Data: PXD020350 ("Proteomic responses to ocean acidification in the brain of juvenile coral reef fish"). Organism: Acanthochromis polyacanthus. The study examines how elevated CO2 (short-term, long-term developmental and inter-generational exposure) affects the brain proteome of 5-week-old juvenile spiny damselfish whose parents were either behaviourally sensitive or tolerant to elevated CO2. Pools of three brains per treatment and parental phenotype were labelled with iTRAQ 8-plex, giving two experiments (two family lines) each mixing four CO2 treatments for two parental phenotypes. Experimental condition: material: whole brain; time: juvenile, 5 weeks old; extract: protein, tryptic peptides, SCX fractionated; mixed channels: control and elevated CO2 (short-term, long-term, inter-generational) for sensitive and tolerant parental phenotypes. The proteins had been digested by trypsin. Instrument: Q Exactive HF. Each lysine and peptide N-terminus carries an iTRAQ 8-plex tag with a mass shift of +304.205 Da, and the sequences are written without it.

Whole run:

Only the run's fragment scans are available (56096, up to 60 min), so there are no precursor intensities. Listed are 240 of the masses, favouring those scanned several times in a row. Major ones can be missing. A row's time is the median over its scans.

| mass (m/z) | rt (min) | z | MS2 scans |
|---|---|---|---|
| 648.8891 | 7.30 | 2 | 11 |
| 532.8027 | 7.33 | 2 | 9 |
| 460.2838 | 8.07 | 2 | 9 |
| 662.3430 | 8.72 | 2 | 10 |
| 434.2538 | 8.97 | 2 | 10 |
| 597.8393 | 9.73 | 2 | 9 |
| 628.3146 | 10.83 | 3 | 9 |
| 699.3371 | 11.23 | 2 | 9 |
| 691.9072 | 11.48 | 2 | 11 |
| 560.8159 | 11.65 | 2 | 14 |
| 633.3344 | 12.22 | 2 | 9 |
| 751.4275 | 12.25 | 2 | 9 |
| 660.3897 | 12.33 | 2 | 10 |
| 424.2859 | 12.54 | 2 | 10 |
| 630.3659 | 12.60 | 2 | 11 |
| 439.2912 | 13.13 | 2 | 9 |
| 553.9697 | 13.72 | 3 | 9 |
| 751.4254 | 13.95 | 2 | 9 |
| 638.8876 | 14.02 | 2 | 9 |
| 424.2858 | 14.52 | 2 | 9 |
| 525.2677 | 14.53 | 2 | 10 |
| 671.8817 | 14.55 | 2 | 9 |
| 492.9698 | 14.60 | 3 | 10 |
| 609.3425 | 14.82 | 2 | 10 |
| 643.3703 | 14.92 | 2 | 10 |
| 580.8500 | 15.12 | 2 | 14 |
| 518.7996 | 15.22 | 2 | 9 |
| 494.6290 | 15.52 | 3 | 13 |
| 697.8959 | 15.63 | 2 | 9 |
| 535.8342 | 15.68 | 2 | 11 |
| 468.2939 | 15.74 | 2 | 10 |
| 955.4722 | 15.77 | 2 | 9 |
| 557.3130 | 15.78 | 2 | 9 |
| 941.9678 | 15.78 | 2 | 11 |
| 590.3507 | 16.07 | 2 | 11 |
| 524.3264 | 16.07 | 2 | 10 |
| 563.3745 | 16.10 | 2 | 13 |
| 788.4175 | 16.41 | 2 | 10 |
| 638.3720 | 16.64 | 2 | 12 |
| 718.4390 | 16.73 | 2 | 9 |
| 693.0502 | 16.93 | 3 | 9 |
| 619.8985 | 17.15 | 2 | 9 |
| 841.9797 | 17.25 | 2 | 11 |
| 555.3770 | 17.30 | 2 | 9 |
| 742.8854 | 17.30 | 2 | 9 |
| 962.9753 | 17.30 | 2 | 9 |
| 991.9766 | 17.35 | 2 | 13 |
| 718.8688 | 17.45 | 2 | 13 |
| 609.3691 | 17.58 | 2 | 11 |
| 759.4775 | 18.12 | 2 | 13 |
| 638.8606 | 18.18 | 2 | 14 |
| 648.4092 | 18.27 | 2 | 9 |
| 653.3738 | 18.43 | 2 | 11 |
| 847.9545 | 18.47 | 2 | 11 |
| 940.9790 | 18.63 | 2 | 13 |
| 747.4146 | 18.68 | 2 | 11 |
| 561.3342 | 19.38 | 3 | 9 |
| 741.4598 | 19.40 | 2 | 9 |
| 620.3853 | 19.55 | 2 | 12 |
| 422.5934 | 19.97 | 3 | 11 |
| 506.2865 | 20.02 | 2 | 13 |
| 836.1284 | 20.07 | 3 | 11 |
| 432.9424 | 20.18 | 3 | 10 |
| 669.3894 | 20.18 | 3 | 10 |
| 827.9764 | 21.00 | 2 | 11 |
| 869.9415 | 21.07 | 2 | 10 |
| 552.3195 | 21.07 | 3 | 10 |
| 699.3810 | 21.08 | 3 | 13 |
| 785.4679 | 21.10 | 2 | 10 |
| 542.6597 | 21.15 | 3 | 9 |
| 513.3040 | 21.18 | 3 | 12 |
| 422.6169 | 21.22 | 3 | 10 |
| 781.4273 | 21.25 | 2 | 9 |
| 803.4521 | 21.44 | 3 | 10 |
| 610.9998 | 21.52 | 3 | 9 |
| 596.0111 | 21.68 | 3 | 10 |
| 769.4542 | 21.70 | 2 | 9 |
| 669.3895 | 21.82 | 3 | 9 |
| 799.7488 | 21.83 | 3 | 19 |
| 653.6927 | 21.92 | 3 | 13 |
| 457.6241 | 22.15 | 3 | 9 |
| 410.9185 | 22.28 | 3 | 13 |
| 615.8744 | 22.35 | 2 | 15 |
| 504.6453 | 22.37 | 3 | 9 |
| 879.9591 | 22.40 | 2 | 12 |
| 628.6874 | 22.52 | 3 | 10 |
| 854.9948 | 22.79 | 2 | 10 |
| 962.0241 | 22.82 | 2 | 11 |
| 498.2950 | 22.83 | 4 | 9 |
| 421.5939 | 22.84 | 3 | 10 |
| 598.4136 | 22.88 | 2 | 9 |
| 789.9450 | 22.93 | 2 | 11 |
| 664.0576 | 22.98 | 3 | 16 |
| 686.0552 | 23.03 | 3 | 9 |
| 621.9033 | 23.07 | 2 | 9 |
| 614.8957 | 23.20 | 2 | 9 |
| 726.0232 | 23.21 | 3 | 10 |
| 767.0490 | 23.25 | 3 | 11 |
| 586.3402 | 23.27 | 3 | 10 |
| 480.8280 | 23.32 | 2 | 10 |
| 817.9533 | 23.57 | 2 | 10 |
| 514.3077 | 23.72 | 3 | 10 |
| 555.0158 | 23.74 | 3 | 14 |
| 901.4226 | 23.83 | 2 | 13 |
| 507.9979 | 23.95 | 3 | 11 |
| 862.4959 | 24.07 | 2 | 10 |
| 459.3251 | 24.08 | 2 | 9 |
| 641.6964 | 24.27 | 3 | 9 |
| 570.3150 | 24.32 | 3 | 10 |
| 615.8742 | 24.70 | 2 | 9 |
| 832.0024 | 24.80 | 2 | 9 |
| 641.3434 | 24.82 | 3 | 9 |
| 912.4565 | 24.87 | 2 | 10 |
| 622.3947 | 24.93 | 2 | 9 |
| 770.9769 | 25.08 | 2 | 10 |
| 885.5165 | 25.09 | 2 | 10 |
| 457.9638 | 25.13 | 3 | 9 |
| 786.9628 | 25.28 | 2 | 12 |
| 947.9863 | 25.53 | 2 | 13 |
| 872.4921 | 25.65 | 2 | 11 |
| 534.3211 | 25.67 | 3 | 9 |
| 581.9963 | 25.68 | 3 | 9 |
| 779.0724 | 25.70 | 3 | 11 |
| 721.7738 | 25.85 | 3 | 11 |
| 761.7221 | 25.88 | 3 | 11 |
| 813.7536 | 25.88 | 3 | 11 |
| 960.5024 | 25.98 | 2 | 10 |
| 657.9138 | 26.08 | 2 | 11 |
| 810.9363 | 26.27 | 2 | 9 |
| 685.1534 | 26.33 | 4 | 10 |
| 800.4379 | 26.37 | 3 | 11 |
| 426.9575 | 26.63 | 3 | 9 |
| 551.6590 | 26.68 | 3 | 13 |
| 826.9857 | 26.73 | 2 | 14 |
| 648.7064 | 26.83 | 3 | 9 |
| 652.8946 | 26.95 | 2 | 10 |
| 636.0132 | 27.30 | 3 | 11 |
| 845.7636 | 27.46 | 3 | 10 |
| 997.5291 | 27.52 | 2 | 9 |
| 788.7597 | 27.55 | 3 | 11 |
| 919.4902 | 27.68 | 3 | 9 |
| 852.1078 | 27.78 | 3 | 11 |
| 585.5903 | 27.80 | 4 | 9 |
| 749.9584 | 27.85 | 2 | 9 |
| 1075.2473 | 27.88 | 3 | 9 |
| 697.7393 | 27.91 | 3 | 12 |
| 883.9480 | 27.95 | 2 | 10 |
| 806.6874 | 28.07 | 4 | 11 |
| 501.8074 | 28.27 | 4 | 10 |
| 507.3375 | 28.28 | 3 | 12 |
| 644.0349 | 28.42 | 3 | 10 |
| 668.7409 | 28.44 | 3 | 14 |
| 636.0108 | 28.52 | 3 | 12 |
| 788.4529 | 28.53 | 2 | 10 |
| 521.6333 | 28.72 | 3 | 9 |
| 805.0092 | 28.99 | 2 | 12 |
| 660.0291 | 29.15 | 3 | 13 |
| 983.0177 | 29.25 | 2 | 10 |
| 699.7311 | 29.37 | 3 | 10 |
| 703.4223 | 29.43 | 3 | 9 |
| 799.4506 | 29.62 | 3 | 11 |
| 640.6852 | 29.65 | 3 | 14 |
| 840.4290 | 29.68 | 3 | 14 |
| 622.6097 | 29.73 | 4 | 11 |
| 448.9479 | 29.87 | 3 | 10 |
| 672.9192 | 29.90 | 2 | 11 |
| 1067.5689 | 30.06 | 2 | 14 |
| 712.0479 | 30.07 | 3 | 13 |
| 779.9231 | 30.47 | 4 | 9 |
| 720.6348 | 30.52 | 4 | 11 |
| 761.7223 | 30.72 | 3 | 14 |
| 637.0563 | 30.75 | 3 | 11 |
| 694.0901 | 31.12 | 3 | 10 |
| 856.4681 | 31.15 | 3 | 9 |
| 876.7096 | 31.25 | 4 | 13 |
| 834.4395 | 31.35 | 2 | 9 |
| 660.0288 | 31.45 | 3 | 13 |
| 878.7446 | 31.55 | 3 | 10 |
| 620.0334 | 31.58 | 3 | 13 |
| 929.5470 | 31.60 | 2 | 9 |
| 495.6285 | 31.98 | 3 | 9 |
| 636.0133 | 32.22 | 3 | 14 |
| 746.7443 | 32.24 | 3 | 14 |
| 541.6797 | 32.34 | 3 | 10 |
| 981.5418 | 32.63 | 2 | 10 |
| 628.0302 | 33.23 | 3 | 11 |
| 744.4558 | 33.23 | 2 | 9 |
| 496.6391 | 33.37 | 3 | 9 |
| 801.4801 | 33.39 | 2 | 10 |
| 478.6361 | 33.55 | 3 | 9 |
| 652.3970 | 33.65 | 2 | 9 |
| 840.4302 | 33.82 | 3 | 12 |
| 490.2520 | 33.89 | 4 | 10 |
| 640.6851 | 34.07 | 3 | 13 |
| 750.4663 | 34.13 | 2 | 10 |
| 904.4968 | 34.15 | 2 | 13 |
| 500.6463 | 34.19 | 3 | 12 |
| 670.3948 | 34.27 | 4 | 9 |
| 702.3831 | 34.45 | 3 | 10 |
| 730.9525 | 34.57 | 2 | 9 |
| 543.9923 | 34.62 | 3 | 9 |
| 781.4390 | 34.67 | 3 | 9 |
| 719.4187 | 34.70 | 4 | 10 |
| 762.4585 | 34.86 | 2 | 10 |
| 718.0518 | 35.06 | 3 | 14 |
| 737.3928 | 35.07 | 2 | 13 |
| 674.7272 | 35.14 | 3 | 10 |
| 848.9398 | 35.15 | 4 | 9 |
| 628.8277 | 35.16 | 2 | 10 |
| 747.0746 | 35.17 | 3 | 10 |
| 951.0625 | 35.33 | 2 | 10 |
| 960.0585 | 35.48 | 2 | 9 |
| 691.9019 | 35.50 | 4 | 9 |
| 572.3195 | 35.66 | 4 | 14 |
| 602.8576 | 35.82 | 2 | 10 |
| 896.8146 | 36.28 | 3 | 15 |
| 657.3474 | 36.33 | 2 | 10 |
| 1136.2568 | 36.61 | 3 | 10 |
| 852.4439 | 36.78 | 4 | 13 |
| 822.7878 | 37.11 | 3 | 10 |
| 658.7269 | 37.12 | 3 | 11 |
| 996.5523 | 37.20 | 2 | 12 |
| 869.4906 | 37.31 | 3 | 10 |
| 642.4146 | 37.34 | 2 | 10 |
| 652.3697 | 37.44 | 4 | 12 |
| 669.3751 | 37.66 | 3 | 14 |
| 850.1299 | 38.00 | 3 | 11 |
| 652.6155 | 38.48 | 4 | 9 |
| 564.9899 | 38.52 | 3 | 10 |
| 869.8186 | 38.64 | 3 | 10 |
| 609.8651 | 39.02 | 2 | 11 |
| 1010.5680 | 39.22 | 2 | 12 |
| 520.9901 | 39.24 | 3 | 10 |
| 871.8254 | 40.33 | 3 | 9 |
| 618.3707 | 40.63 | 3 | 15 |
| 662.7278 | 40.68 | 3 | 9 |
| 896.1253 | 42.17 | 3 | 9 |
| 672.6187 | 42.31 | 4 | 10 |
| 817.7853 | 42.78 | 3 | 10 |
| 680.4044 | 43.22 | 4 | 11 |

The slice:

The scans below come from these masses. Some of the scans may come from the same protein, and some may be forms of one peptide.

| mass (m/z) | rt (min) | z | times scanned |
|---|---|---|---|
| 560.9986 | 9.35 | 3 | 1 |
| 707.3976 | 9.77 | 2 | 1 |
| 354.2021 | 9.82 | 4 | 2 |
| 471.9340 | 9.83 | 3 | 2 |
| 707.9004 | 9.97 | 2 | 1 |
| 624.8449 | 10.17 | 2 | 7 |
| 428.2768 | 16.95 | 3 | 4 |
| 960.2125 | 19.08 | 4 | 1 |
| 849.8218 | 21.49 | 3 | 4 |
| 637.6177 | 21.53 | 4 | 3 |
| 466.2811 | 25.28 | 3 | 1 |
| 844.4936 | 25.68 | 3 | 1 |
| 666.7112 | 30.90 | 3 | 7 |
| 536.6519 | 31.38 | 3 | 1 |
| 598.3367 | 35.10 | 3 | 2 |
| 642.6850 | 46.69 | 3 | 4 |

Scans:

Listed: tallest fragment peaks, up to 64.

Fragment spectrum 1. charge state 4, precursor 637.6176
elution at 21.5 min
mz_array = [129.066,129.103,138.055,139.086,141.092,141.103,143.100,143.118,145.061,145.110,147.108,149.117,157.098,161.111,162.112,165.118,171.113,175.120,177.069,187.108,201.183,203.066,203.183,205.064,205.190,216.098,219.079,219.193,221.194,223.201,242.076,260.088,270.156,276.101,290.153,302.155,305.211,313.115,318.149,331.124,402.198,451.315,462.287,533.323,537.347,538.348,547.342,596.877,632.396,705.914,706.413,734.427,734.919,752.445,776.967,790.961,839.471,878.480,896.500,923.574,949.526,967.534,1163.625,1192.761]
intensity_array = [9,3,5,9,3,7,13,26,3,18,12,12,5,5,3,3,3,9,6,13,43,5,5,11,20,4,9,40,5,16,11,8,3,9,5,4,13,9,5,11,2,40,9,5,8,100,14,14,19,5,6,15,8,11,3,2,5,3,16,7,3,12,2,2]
Plausible peptides:
* KADIGVAM[+15.9949]GIAGSDVSK, 99%
Source protein: Sodium/potassium-transporting ATPase subunit alpha (A0A3Q1FJ71)
Identified fragments:
- 451.315: y1
- 538.348: y2
- 752.445: y4
- 839.471: y5
- 896.500: y6
- 967.534: y7
- 923.574: b3
- 462.287: b3 2+
- 547.342: b5 2+
- 1192.761: b6
- 596.877: b6 2+
- 632.396: b7 2+
- 705.914: b8 2+
- 734.427: b9 2+
- 790.961: b10 2+
- 878.480: y6-H2O
- 949.526: y7-H2O
- 216.098: int(AGS)
- 242.076: int(GSD-H2O)
- 260.088: int(GSD)
- 276.101: int(AM[+15.9949]G)
- 318.149: int(VAM[+15.9949])
- 331.124: int(AGSD)
- 305.211: intact tag
- 706.413: b8 2+ iso1

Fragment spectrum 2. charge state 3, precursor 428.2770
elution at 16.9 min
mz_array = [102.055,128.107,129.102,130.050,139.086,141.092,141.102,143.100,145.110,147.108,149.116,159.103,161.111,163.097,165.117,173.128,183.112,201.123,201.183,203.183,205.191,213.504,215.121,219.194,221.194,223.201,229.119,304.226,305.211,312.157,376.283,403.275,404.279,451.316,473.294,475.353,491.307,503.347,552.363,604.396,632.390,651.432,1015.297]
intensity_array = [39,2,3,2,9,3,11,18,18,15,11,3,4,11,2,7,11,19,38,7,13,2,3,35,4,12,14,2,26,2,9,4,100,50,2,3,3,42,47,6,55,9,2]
Plausible peptides: unknown

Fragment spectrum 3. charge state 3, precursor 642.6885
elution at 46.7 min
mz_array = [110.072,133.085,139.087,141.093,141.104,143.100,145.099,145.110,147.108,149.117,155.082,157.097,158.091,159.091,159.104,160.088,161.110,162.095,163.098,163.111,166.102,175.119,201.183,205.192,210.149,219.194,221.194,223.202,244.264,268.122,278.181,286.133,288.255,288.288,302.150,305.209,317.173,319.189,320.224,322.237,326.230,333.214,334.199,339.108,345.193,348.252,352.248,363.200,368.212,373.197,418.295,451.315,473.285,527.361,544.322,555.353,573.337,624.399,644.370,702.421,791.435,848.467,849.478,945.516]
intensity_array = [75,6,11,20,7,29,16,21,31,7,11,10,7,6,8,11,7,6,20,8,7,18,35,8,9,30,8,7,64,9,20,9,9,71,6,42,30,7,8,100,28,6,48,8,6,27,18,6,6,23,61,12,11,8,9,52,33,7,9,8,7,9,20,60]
Plausible peptides: no peptide assigned

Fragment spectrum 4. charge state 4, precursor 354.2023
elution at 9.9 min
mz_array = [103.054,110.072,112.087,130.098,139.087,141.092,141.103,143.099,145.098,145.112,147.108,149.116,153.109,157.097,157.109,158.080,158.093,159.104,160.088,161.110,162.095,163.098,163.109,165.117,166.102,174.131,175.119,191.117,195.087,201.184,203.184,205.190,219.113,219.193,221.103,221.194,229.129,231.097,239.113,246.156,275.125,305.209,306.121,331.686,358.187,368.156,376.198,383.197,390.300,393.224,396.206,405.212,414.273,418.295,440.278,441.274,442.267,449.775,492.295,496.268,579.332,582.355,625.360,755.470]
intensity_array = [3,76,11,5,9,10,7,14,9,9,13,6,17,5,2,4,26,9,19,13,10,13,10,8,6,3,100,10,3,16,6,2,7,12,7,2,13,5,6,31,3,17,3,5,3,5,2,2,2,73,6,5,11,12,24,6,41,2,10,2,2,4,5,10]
Plausible peptides:
* HHTEIVFAR, 99%
Source protein: Sodium/potassium-transporting ATPase subunit alpha (A0A3Q1FJ71)
Identified fragments:
- 175.119: y1
- 246.156: y2
- 393.224: y3
- 492.295: y4
- 442.267: b1
- 579.332: b2
- 405.212: b4 2+
- 157.109: y1-H2O
- 158.093: y1-NH3
- 229.129: y2-NH3
- 376.198: y3-NH3
- 331.686: b3-H2O 2+
- 396.206: b4-H2O 2+
- 414.273: a1
- 191.117: int(FA-CO)
- 219.113: int(FA)
- 221.103: int(HT-H2O)
- 231.097: int(TE)
- 239.113: int(HT)
- 368.156: int(HTE)
- 110.072: immonium H
- 112.087: immonium R-NH3

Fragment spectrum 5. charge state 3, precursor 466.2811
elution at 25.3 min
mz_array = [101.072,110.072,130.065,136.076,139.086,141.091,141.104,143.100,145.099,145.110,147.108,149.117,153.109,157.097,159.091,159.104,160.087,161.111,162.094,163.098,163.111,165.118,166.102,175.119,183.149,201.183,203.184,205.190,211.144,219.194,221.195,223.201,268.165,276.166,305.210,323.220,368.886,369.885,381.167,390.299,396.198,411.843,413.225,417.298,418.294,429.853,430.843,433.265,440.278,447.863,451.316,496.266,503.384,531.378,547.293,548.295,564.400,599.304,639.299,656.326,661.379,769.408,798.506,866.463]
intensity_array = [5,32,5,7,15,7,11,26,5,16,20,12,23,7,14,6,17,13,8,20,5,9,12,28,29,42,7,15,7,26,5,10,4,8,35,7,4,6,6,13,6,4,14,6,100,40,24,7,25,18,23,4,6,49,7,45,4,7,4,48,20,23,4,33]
Plausible peptides:
* ILPLGWHTR, 50%
* LLPLGWHTR, 50%
These differ only by I and L, which have the same mass.
Source protein: Retinoschisin 1 (A0A3Q1EF24)
Identified fragments (top candidate):
- 175.119: y1
- 276.166: y2
- 413.225: y3
- 599.304: y4
- 656.326: y5
- 769.408: y6
- 866.463: y7
- 418.294: b1
- 531.378: b2
- 396.198: y3-NH3
- 639.299: y5-NH3
- 390.299: a1
- 503.384: a2
- 268.165: int(PLG)
- 381.167: int(GWH)
- 110.072: immonium H
- 159.091: immonium W
- 305.210: intact tag

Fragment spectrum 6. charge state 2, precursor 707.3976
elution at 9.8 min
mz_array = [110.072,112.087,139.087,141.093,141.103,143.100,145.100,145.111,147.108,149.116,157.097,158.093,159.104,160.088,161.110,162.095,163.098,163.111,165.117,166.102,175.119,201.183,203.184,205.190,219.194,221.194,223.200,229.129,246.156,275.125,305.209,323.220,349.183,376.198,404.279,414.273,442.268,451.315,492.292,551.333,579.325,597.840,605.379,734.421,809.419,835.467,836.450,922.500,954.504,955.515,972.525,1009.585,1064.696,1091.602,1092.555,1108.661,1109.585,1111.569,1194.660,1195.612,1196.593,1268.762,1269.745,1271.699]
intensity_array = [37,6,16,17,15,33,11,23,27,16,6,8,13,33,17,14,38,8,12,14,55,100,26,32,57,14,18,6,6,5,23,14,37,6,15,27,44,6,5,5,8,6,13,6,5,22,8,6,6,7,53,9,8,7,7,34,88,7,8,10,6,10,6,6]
The same neutral mass as scan 4, in a different charge state and at about the same time. Recurring here: that scan's b1, b2, y1, y2 and y4.
Plausible peptides:
* HHTEIVFAR, 99%
Source protein: Sodium/potassium-transporting ATPase subunit alpha (A0A3Q1FJ71)
Identified fragments:
- 175.119: y1
- 246.156: y2
- 492.292: y4
- 605.379: y5
- 734.421: y6
- 835.467: y7
- 972.525: y8
- 442.268: b1
- 579.325: b2
- 809.419: b4
- 922.500: b5
- 158.093: y1-NH3
- 229.129: y2-NH3
- 376.198: y3-NH3
- 954.504: y8-H2O
- 414.273: a1
- 551.333: a2
- 110.072: immonium H
- 112.087: immonium R-NH3
- 305.209: intact tag
- 955.515: y8-H2O iso1

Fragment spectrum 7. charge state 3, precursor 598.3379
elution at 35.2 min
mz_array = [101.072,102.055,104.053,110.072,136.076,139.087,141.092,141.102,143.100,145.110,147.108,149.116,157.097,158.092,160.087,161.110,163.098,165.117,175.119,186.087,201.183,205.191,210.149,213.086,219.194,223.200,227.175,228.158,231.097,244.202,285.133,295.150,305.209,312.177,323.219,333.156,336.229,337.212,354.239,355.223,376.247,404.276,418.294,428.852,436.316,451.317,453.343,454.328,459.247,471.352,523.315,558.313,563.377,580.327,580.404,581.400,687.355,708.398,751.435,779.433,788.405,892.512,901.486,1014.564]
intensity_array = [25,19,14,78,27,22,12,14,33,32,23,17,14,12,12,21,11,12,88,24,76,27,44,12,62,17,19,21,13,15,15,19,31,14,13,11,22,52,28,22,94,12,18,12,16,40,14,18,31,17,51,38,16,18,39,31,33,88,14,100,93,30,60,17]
Plausible peptides:
* AFGQALLTEVFHR, 99%
Source protein: FERM, ARHGEF and pleckstrin domain-containing protein 2 (A0A3Q1GCB5)
Identified fragments:
- 175.119: y1
- 312.177: y2
- 459.247: y3
- 558.313: y4
- 687.355: y5
- 788.405: y6
- 901.486: y7
- 1014.564: y8
- 376.247: b1
- 523.315: b2
- 708.398: b4
- 779.433: b5
- 892.512: b6
- 158.092: y1-NH3
- 295.150: y2-NH3
- 751.435: a5
- 186.087: int(GQ)
- 213.086: int(TE-H2O)
- 227.175: int(LL)
- 231.097: int(TE)
- 285.133: int(FH)
- 333.156: int(FGQ)
- 101.072: immonium Q
- 102.055: immonium E
- 110.072: immonium H
- 305.209: intact tag

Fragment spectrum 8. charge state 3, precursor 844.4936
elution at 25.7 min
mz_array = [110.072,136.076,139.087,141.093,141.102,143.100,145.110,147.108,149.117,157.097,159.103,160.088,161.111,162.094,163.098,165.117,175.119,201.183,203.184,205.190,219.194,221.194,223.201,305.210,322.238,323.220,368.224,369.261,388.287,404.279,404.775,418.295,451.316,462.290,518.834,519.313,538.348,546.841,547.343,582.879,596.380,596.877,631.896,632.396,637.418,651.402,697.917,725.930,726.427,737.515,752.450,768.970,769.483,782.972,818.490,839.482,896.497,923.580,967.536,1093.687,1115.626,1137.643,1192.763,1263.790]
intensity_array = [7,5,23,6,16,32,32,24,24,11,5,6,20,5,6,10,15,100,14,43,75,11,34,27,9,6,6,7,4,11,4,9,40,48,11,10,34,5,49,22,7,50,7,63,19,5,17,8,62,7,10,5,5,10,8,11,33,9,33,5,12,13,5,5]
Against scan 1, the neutral mass is about 15.98 Da lighter. Recurring here: that scan's b6 2+, b7 2+, y1, y2, y4, y5, y6 and y7. Shifted by that mass, divided by the ion's charge: that scan's b8 2+ to 697.917, b9 2+ to 726.427, b10 2+ to 782.972.
Plausible peptides:
* KADIGVAMGIAGSDVSK, 99%
Source protein: Sodium/potassium-transporting ATPase subunit alpha (A0A3Q1FJ71)
Identified fragments:
- 451.316: y1
- 538.348: y2
- 637.418: y3
- 752.450: y4
- 839.482: y5
- 896.497: y6
- 967.536: y7
- 1137.643: y9
- 737.515: b1
- 369.261: b1 2+
- 404.775: b2 2+
- 923.580: b3
- 462.290: b3 2+
- 518.834: b4 2+
- 1093.687: b5
- 547.343: b5 2+
- 1192.763: b6
- 596.877: b6 2+
- 1263.790: b7
- 632.396: b7 2+
- 697.917: b8 2+
- 726.427: b9 2+
- 782.972: b10 2+
- 818.490: b11 2+
- 157.097: int(GV)
- 305.210: intact tag

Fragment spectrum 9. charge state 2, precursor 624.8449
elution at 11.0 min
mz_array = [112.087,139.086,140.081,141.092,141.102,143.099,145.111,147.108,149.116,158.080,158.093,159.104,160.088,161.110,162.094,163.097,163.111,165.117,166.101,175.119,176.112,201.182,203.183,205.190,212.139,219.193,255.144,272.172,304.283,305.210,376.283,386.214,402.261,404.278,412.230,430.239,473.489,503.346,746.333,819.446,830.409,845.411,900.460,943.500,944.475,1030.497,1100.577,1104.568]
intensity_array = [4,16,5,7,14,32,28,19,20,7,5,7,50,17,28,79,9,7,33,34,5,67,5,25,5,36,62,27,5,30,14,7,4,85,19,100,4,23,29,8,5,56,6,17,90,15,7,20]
Plausible peptides:
* VVSNDGTPR, 99%
Source protein: Uncharacterized protein (A0A3Q1FV78)
Identified fragments:
- 175.119: y1
- 272.172: y2
- 430.239: y4
- 746.333: y7
- 845.411: y8
- 404.278: b1
- 503.346: b2
- 819.446: b5
- 158.093: y1-NH3
- 255.144: y2-NH3
- 412.230: y4-H2O
- 376.283: a1
- 112.087: immonium R-NH3
- 305.210: intact tag

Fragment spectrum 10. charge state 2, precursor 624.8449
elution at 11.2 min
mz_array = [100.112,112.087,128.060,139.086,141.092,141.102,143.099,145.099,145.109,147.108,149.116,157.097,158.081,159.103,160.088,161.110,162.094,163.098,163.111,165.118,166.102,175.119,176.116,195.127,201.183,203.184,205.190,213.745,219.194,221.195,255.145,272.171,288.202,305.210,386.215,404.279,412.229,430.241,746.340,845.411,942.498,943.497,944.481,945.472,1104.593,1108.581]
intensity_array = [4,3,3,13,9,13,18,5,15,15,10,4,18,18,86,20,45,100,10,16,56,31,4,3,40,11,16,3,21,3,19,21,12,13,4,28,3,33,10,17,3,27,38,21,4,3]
The same precursor as scan 9 and at about the same time. Shared peaks include scan 9's b1, y1, y2, y4, y7 and y8.
Plausible peptides:
* VVSNDGTPR, 99%
Source protein: Uncharacterized protein (A0A3Q1FV78)
Identified fragments:
- 175.119: y1
- 272.171: y2
- 430.241: y4
- 746.340: y7
- 845.411: y8
- 404.279: b1
- 255.145: y2-NH3
- 412.229: y4-H2O
- 112.087: immonium R-NH3
- 305.210: intact tag

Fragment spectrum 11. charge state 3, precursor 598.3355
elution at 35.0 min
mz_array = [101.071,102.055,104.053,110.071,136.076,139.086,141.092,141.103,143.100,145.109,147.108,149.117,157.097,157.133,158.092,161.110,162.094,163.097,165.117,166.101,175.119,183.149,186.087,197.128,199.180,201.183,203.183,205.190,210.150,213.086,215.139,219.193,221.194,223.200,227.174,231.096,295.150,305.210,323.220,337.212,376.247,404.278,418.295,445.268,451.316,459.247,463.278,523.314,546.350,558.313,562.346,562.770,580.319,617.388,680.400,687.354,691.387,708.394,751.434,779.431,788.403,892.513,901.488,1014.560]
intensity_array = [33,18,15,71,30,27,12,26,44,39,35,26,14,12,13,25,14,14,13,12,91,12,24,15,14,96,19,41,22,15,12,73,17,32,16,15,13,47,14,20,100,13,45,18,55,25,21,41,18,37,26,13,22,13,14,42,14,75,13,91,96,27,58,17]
The same precursor as scan 7 and at about the same time. Shared peaks include scan 7's b6, y1, y3, y4, y5, y6, y7 and y8.
Plausible peptides:
* AFGQALLTEVFHR, 99%
Source protein: FERM, ARHGEF and pleckstrin domain-containing protein 2 (A0A3Q1GCB5)
Identified fragments:
- 175.119: y1
- 459.247: y3
- 558.313: y4
- 687.354: y5
- 788.403: y6
- 901.488: y7
- 1014.560: y8
- 376.247: b1
- 523.314: b2
- 708.394: b4
- 779.431: b5
- 892.513: b6
- 158.092: y1-NH3
- 295.150: y2-NH3
- 680.400: a4
- 751.434: a5
- 101.071: immonium Q
- 102.055: immonium E
- 110.071: immonium H
- 305.210: intact tag

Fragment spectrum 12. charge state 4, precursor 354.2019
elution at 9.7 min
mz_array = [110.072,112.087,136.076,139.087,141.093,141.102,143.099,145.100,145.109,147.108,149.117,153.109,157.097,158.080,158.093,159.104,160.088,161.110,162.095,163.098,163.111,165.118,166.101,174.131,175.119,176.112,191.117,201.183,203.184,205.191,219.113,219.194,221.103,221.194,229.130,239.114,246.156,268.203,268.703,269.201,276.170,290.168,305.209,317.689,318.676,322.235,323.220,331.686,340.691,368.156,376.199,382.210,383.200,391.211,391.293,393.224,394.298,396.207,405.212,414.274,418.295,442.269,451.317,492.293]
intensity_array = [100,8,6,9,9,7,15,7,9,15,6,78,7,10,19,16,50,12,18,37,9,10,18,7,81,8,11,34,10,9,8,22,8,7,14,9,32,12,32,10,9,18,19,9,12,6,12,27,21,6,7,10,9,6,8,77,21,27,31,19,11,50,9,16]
Same precursor as scan 4 and at about the same time. The peaks in common include that scan's b1, b4 2+, y1, y2, y3 and y4.
Plausible peptides:
* HHTEIVFAR, 99%
Source protein: Sodium/potassium-transporting ATPase subunit alpha (A0A3Q1FJ71)
Identified fragments:
- 175.119: y1
- 246.156: y2
- 393.224: y3
- 492.293: y4
- 442.269: b1
- 290.168: b2 2+
- 340.691: b3 2+
- 405.212: b4 2+
- 158.093: y1-NH3
- 229.130: y2-NH3
- 376.199: y3-NH3
- 331.686: b3-H2O 2+
- 396.207: b4-H2O 2+
- 414.274: a1
- 191.117: int(FA-CO)
- 219.113: int(FA)
- 221.103: int(HT-H2O)
- 239.114: int(HT)
- 368.156: int(HTE)
- 110.072: immonium H
- 112.087: immonium R-NH3
- 305.209: intact tag

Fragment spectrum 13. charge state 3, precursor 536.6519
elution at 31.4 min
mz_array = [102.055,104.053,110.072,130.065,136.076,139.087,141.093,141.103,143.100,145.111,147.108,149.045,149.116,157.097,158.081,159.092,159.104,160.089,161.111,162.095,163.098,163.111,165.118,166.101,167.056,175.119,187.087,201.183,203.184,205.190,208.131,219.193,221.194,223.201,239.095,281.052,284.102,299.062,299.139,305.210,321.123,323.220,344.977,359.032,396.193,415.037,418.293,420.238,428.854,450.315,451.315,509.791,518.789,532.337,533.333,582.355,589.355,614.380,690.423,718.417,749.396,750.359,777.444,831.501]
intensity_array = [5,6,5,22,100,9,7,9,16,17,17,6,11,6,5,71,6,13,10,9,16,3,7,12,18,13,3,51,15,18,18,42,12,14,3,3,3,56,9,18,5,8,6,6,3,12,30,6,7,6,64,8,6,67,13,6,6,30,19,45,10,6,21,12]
Plausible peptides:
* LNWIYYK, 99%
Source protein: Retinoschisin 1 (A0A3Q1EF24)
Identified fragments:
- 451.315: y1
- 614.380: y2
- 777.444: y3
- 418.293: b1
- 532.337: b2
- 718.417: b3
- 831.501: b4
- 690.423: a3
- 136.076: immonium Y
- 159.092: immonium W
- 305.210: intact tag

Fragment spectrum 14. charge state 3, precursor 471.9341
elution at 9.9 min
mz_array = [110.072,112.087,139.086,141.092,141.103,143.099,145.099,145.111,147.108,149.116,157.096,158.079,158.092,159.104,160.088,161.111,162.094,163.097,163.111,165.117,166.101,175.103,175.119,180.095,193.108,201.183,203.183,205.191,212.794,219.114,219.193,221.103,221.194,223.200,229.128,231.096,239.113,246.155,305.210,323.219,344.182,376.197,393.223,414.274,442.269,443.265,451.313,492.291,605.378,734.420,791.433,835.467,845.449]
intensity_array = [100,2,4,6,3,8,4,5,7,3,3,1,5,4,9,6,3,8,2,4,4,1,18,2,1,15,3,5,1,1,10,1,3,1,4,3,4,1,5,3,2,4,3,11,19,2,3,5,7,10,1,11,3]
Same neutral mass as scan 6, at another charge and at about the same time. The peaks in common include scan 6's b1, y1, y2, y4, y5, y6 and y7.
Plausible peptides:
* HHTEIVFAR, 99%
Source protein: Sodium/potassium-transporting ATPase subunit alpha (A0A3Q1FJ71)
Identified fragments:
- 175.119: y1
- 246.155: y2
- 393.223: y3
- 492.291: y4
- 605.378: y5
- 734.420: y6
- 835.467: y7
- 442.269: b1
- 158.092: y1-NH3
- 229.128: y2-NH3
- 376.197: y3-NH3
- 414.274: a1
- 219.114: int(FA)
- 221.103: int(HT-H2O)
- 231.096: int(TE)
- 239.113: int(HT)
- 344.182: int(TEI)
- 110.072: immonium H
- 112.087: immonium R-NH3
- 305.210: intact tag

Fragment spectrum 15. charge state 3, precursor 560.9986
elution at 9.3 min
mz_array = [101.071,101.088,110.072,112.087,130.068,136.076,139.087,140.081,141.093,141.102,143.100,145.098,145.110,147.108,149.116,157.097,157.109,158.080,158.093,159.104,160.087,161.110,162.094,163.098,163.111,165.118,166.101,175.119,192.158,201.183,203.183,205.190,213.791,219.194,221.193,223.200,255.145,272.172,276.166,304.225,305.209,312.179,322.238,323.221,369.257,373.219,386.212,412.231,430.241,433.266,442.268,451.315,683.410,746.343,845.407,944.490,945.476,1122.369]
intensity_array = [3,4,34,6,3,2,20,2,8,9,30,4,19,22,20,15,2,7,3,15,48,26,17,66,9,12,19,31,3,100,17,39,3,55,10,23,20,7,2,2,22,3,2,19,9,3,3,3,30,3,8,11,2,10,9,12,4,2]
Compared with scan 9, this peptide measures about 432.30 Da heavier. Recurring here: scan 9's y1, y2, y4, y7 and y8.
Plausible peptides:
* KVVSNDGTPR, 99%
Source protein: Uncharacterized protein (A0A3Q1FV78)
Identified fragments:
- 175.119: y1
- 272.172: y2
- 373.219: y3
- 430.241: y4
- 746.343: y7
- 845.407: y8
- 369.257: b1 2+
- 157.109: y1-H2O
- 158.093: y1-NH3
- 255.145: y2-NH3
- 412.231: y4-H2O
- 112.087: immonium R-NH3

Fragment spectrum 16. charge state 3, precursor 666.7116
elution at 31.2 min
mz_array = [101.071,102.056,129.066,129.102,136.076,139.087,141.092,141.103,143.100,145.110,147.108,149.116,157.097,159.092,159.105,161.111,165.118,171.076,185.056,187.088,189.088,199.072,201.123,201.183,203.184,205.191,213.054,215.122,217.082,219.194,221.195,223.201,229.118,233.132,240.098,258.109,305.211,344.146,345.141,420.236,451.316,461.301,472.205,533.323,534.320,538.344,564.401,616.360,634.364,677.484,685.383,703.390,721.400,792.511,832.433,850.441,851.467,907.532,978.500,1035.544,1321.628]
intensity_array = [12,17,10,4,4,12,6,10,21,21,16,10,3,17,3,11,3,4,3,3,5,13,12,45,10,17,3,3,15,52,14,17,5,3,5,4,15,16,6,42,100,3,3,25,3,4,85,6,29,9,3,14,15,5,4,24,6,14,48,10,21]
Plausible peptides:
* DLTSEQLDDILK, 99%
Source protein: Sodium/potassium-transporting ATPase subunit alpha (A0A3Q1FJ71)
Identified fragments:
- 451.316: y1
- 564.401: y2
- 677.484: y3
- 792.511: y4
- 907.532: y5
- 420.236: b1
- 533.323: b2
- 634.364: b3
- 721.400: b4
- 850.441: b5
- 978.500: b6
- 1321.628: b9
- 616.360: b3-H2O
- 703.390: b4-H2O
- 832.433: b5-H2O
- 171.076: int(TS-H2O)
- 189.088: int(TS)
- 199.072: int(SE-H2O)
- 201.123: int(LD-CO)
- 217.082: int(SE)
- 229.118: int(LD)
- 240.098: int(EQ-H2O)
- 258.109: int(EQ)
- 344.146: int(LDD)
- 345.141: int(SEQ)
- 472.205: int(QLDD)
- 101.071: immonium Q
- 102.056: immonium E
- 305.211: intact tag

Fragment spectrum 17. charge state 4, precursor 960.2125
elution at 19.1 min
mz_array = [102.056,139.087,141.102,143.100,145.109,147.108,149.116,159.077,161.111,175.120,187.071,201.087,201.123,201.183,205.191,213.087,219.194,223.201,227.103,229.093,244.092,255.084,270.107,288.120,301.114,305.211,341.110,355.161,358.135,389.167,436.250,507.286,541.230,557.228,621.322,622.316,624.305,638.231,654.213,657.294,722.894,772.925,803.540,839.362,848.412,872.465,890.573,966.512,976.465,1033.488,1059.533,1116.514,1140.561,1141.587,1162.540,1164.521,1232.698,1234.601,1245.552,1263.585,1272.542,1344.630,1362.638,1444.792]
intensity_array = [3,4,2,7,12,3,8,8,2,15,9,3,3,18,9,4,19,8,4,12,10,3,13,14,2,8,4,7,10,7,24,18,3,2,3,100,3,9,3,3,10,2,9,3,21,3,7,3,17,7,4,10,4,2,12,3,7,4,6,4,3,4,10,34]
Plausible peptides:
* MADPEQGETVNN[+0.9840]EGETSAEVPDNNNSPVKR, 40%
* MADPEQGETVN[+0.9840]NEGETSAEVPDNNNSPVKR, 30%
* MADPEQGETVNNEGETSAEVPDNNNSPVKR at M+1, 20%
Deamidation and a 13C precursor both add about 1 Da.
Source protein: Uncharacterized protein (A0A3Q1FV78)
Identified fragments (top candidate):
- 175.120: y1
- 803.540: y4
- 890.573: y5
- 1232.698: y8
- 1444.792: y10
- 722.894: y10 2+
- 872.465: y13 2+
- 966.512: y15 2+
- 1059.533: y17 2+
- 436.250: b1
- 507.286: b2
- 622.316: b3
- 848.412: b5
- 976.465: b6
- 1033.488: b7
- 1162.540: b8
- 1263.585: b9
- 1362.638: b10
- 1245.552: b9-H2O
- 1344.630: b10-H2O
- 159.077: int(SA)
- 187.071: int(AD)
- 201.087: int(AE)
- 201.123: int(TV)
- 213.087: int(DP)
- 227.103: int(PE)
- 229.093: int(NN)
- 270.107: int(GET-H2O)
- 288.120: int(GET)
- 355.161: int(PEQ)
- 389.167: int(ETSA)
- 102.056: immonium E
- 305.211: intact tag

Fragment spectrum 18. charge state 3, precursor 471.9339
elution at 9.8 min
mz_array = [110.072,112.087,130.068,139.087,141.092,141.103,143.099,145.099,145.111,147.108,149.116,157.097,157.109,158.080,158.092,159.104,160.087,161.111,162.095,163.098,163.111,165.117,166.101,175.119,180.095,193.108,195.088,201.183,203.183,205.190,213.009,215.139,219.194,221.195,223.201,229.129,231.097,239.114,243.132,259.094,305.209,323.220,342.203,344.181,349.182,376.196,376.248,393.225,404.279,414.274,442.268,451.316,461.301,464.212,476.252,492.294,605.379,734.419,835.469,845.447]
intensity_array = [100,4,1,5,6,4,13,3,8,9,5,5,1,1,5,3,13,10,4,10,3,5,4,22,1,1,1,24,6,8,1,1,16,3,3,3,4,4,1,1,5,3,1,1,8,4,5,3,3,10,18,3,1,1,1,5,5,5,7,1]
The same neutral mass as scan 4, in a different charge state and at about the same time. Shared peaks include scan 4's b1, y1, y3 and y4.
Plausible peptides:
* HHTEIVFAR, 99%
Source protein: Sodium/potassium-transporting ATPase subunit alpha (A0A3Q1FJ71)
Identified fragments:
- 175.119: y1
- 393.225: y3
- 492.294: y4
- 605.379: y5
- 734.419: y6
- 835.469: y7
- 442.268: b1
- 157.109: y1-H2O
- 158.092: y1-NH3
- 229.129: y2-NH3
- 376.196: y3-NH3
- 414.274: a1
- 215.139: int(EI-CO)
- 231.097: int(TE)
- 239.114: int(HT)
- 243.132: int(EI)
- 342.203: int(EIV)
- 344.181: int(TEI)
- 110.072: immonium H
- 112.087: immonium R-NH3

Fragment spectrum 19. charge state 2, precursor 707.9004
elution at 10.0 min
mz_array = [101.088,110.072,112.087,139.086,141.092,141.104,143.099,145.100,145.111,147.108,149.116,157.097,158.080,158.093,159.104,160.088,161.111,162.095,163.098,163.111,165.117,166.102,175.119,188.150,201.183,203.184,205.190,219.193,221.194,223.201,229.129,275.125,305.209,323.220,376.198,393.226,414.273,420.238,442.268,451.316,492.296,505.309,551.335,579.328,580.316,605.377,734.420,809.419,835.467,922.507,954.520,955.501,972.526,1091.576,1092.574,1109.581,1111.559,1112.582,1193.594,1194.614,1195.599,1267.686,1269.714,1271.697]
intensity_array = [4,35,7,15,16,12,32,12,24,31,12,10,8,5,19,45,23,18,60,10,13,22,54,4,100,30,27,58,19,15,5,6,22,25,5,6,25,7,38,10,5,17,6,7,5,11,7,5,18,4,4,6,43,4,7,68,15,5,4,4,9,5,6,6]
Plausible peptides:
* HHTEIVFAR at M+1, 99%
Source protein: Sodium/potassium-transporting ATPase subunit alpha (A0A3Q1FJ71)
Identified fragments:
- 175.119: y1
- 393.226: y3
- 492.296: y4
- 605.377: y5
- 734.420: y6
- 835.467: y7
- 972.526: y8
- 442.268: b1
- 579.328: b2
- 809.419: b4
- 922.507: b5
- 158.093: y1-NH3
- 229.129: y2-NH3
- 376.198: y3-NH3
- 954.520: y8-H2O
- 955.501: y8-NH3
- 414.273: a1
- 551.335: a2
- 110.072: immonium H
- 112.087: immonium R-NH3

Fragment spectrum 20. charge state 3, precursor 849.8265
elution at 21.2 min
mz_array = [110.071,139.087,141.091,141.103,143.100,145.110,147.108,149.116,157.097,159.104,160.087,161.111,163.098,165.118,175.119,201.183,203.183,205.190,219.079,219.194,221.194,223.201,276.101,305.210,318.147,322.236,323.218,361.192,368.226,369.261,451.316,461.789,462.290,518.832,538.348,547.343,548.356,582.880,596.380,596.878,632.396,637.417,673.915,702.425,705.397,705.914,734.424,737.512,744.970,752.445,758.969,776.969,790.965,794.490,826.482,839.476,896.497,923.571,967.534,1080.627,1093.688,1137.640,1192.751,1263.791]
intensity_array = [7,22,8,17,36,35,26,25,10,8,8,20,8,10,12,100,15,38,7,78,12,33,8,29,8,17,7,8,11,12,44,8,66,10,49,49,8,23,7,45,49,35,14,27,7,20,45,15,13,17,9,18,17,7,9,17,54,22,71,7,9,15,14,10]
The same neutral mass as scan 1, at another charge and at about the same time. The peaks in common include that scan's b9 2+, b10 2+, y1, y2, y4, y5, y6 and y7.
Plausible peptides:
* KADIGVAM[+15.9949]GIAGSDVSK, 99%
Source protein: Sodium/potassium-transporting ATPase subunit alpha (A0A3Q1FJ71)
Identified fragments:
- 451.316: y1
- 538.348: y2
- 637.417: y3
- 752.445: y4
- 839.476: y5
- 896.497: y6
- 967.534: y7
- 1080.627: y8
- 1137.640: y9
- 737.512: b1
- 369.261: b1 2+
- 923.571: b3
- 462.290: b3 2+
- 518.832: b4 2+
- 1093.688: b5
- 547.343: b5 2+
- 1192.751: b6
- 596.878: b6 2+
- 1263.791: b7
- 632.396: b7 2+
- 705.914: b8 2+
- 734.424: b9 2+
- 790.965: b10 2+
- 826.482: b11 2+
- 157.097: int(GV)
- 219.079: int(AM[+15.9949])
- 276.101: int(AM[+15.9949]G)
- 318.147: int(VAM[+15.9949])
- 305.210: intact tag

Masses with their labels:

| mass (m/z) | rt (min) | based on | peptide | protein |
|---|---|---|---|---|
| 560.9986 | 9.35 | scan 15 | KVVSNDGTPR | Uncharacterized protein (A0A3Q1FV78) |
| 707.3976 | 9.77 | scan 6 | HHTEIVFAR | Sodium/potassium-transporting ATPase subunit alpha (A0A3Q1FJ71) |
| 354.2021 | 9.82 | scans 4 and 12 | HHTEIVFAR | Sodium/potassium-transporting ATPase subunit alpha (A0A3Q1FJ71) |
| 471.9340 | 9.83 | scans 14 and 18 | HHTEIVFAR | Sodium/potassium-transporting ATPase subunit alpha (A0A3Q1FJ71) |
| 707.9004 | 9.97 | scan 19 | HHTEIVFAR at M+1 | Sodium/potassium-transporting ATPase subunit alpha (A0A3Q1FJ71) |
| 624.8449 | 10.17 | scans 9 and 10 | VVSNDGTPR | Uncharacterized protein (A0A3Q1FV78) |
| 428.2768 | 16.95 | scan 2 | unlabelled | - |
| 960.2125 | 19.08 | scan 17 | MADPEQGETVNN[+0.9840]EGETSAEVPDNNNSPVKR (uncertain) | Uncharacterized protein (A0A3Q1FV78) |
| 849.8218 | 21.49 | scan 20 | KADIGVAM[+15.9949]GIAGSDVSK | Sodium/potassium-transporting ATPase subunit alpha (A0A3Q1FJ71) |
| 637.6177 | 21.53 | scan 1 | KADIGVAM[+15.9949]GIAGSDVSK | Sodium/potassium-transporting ATPase subunit alpha (A0A3Q1FJ71) |
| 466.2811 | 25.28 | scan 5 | ILPLGWHTR (I or L uncertain) | Retinoschisin 1 (A0A3Q1EF24) |
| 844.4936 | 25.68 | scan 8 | KADIGVAMGIAGSDVSK | Sodium/potassium-transporting ATPase subunit alpha (A0A3Q1FJ71) |
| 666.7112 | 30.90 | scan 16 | DLTSEQLDDILK | Sodium/potassium-transporting ATPase subunit alpha (A0A3Q1FJ71) |
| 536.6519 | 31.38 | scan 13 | LNWIYYK | Retinoschisin 1 (A0A3Q1EF24) |
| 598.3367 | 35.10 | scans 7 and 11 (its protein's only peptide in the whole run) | AFGQALLTEVFHR | FERM, ARHGEF and pleckstrin domain-containing protein 2 (A0A3Q1GCB5) (rests on one peptide) |
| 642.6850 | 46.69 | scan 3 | unlabelled | - |

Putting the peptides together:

- Scans 1, 4, 6, 8, 12, 14, 16, 18, 19 and 20: 3 peptides of Sodium/potassium-transporting ATPase subunit alpha (A0A3Q1FJ71). These scans cover residues 604-624 and 659-675 of its 990 residues.
- Scans 5 and 13: 2 peptides of Retinoschisin 1 (A0A3Q1EF24). These scans cover residues 168-174 and 208-216 of its 231 residues.
- Scans 9, 10, 15 and 17: 3 peptides of Uncharacterized protein (A0A3Q1FV78). These scans cover residues 1-30 and 97-106 of its 161 residues.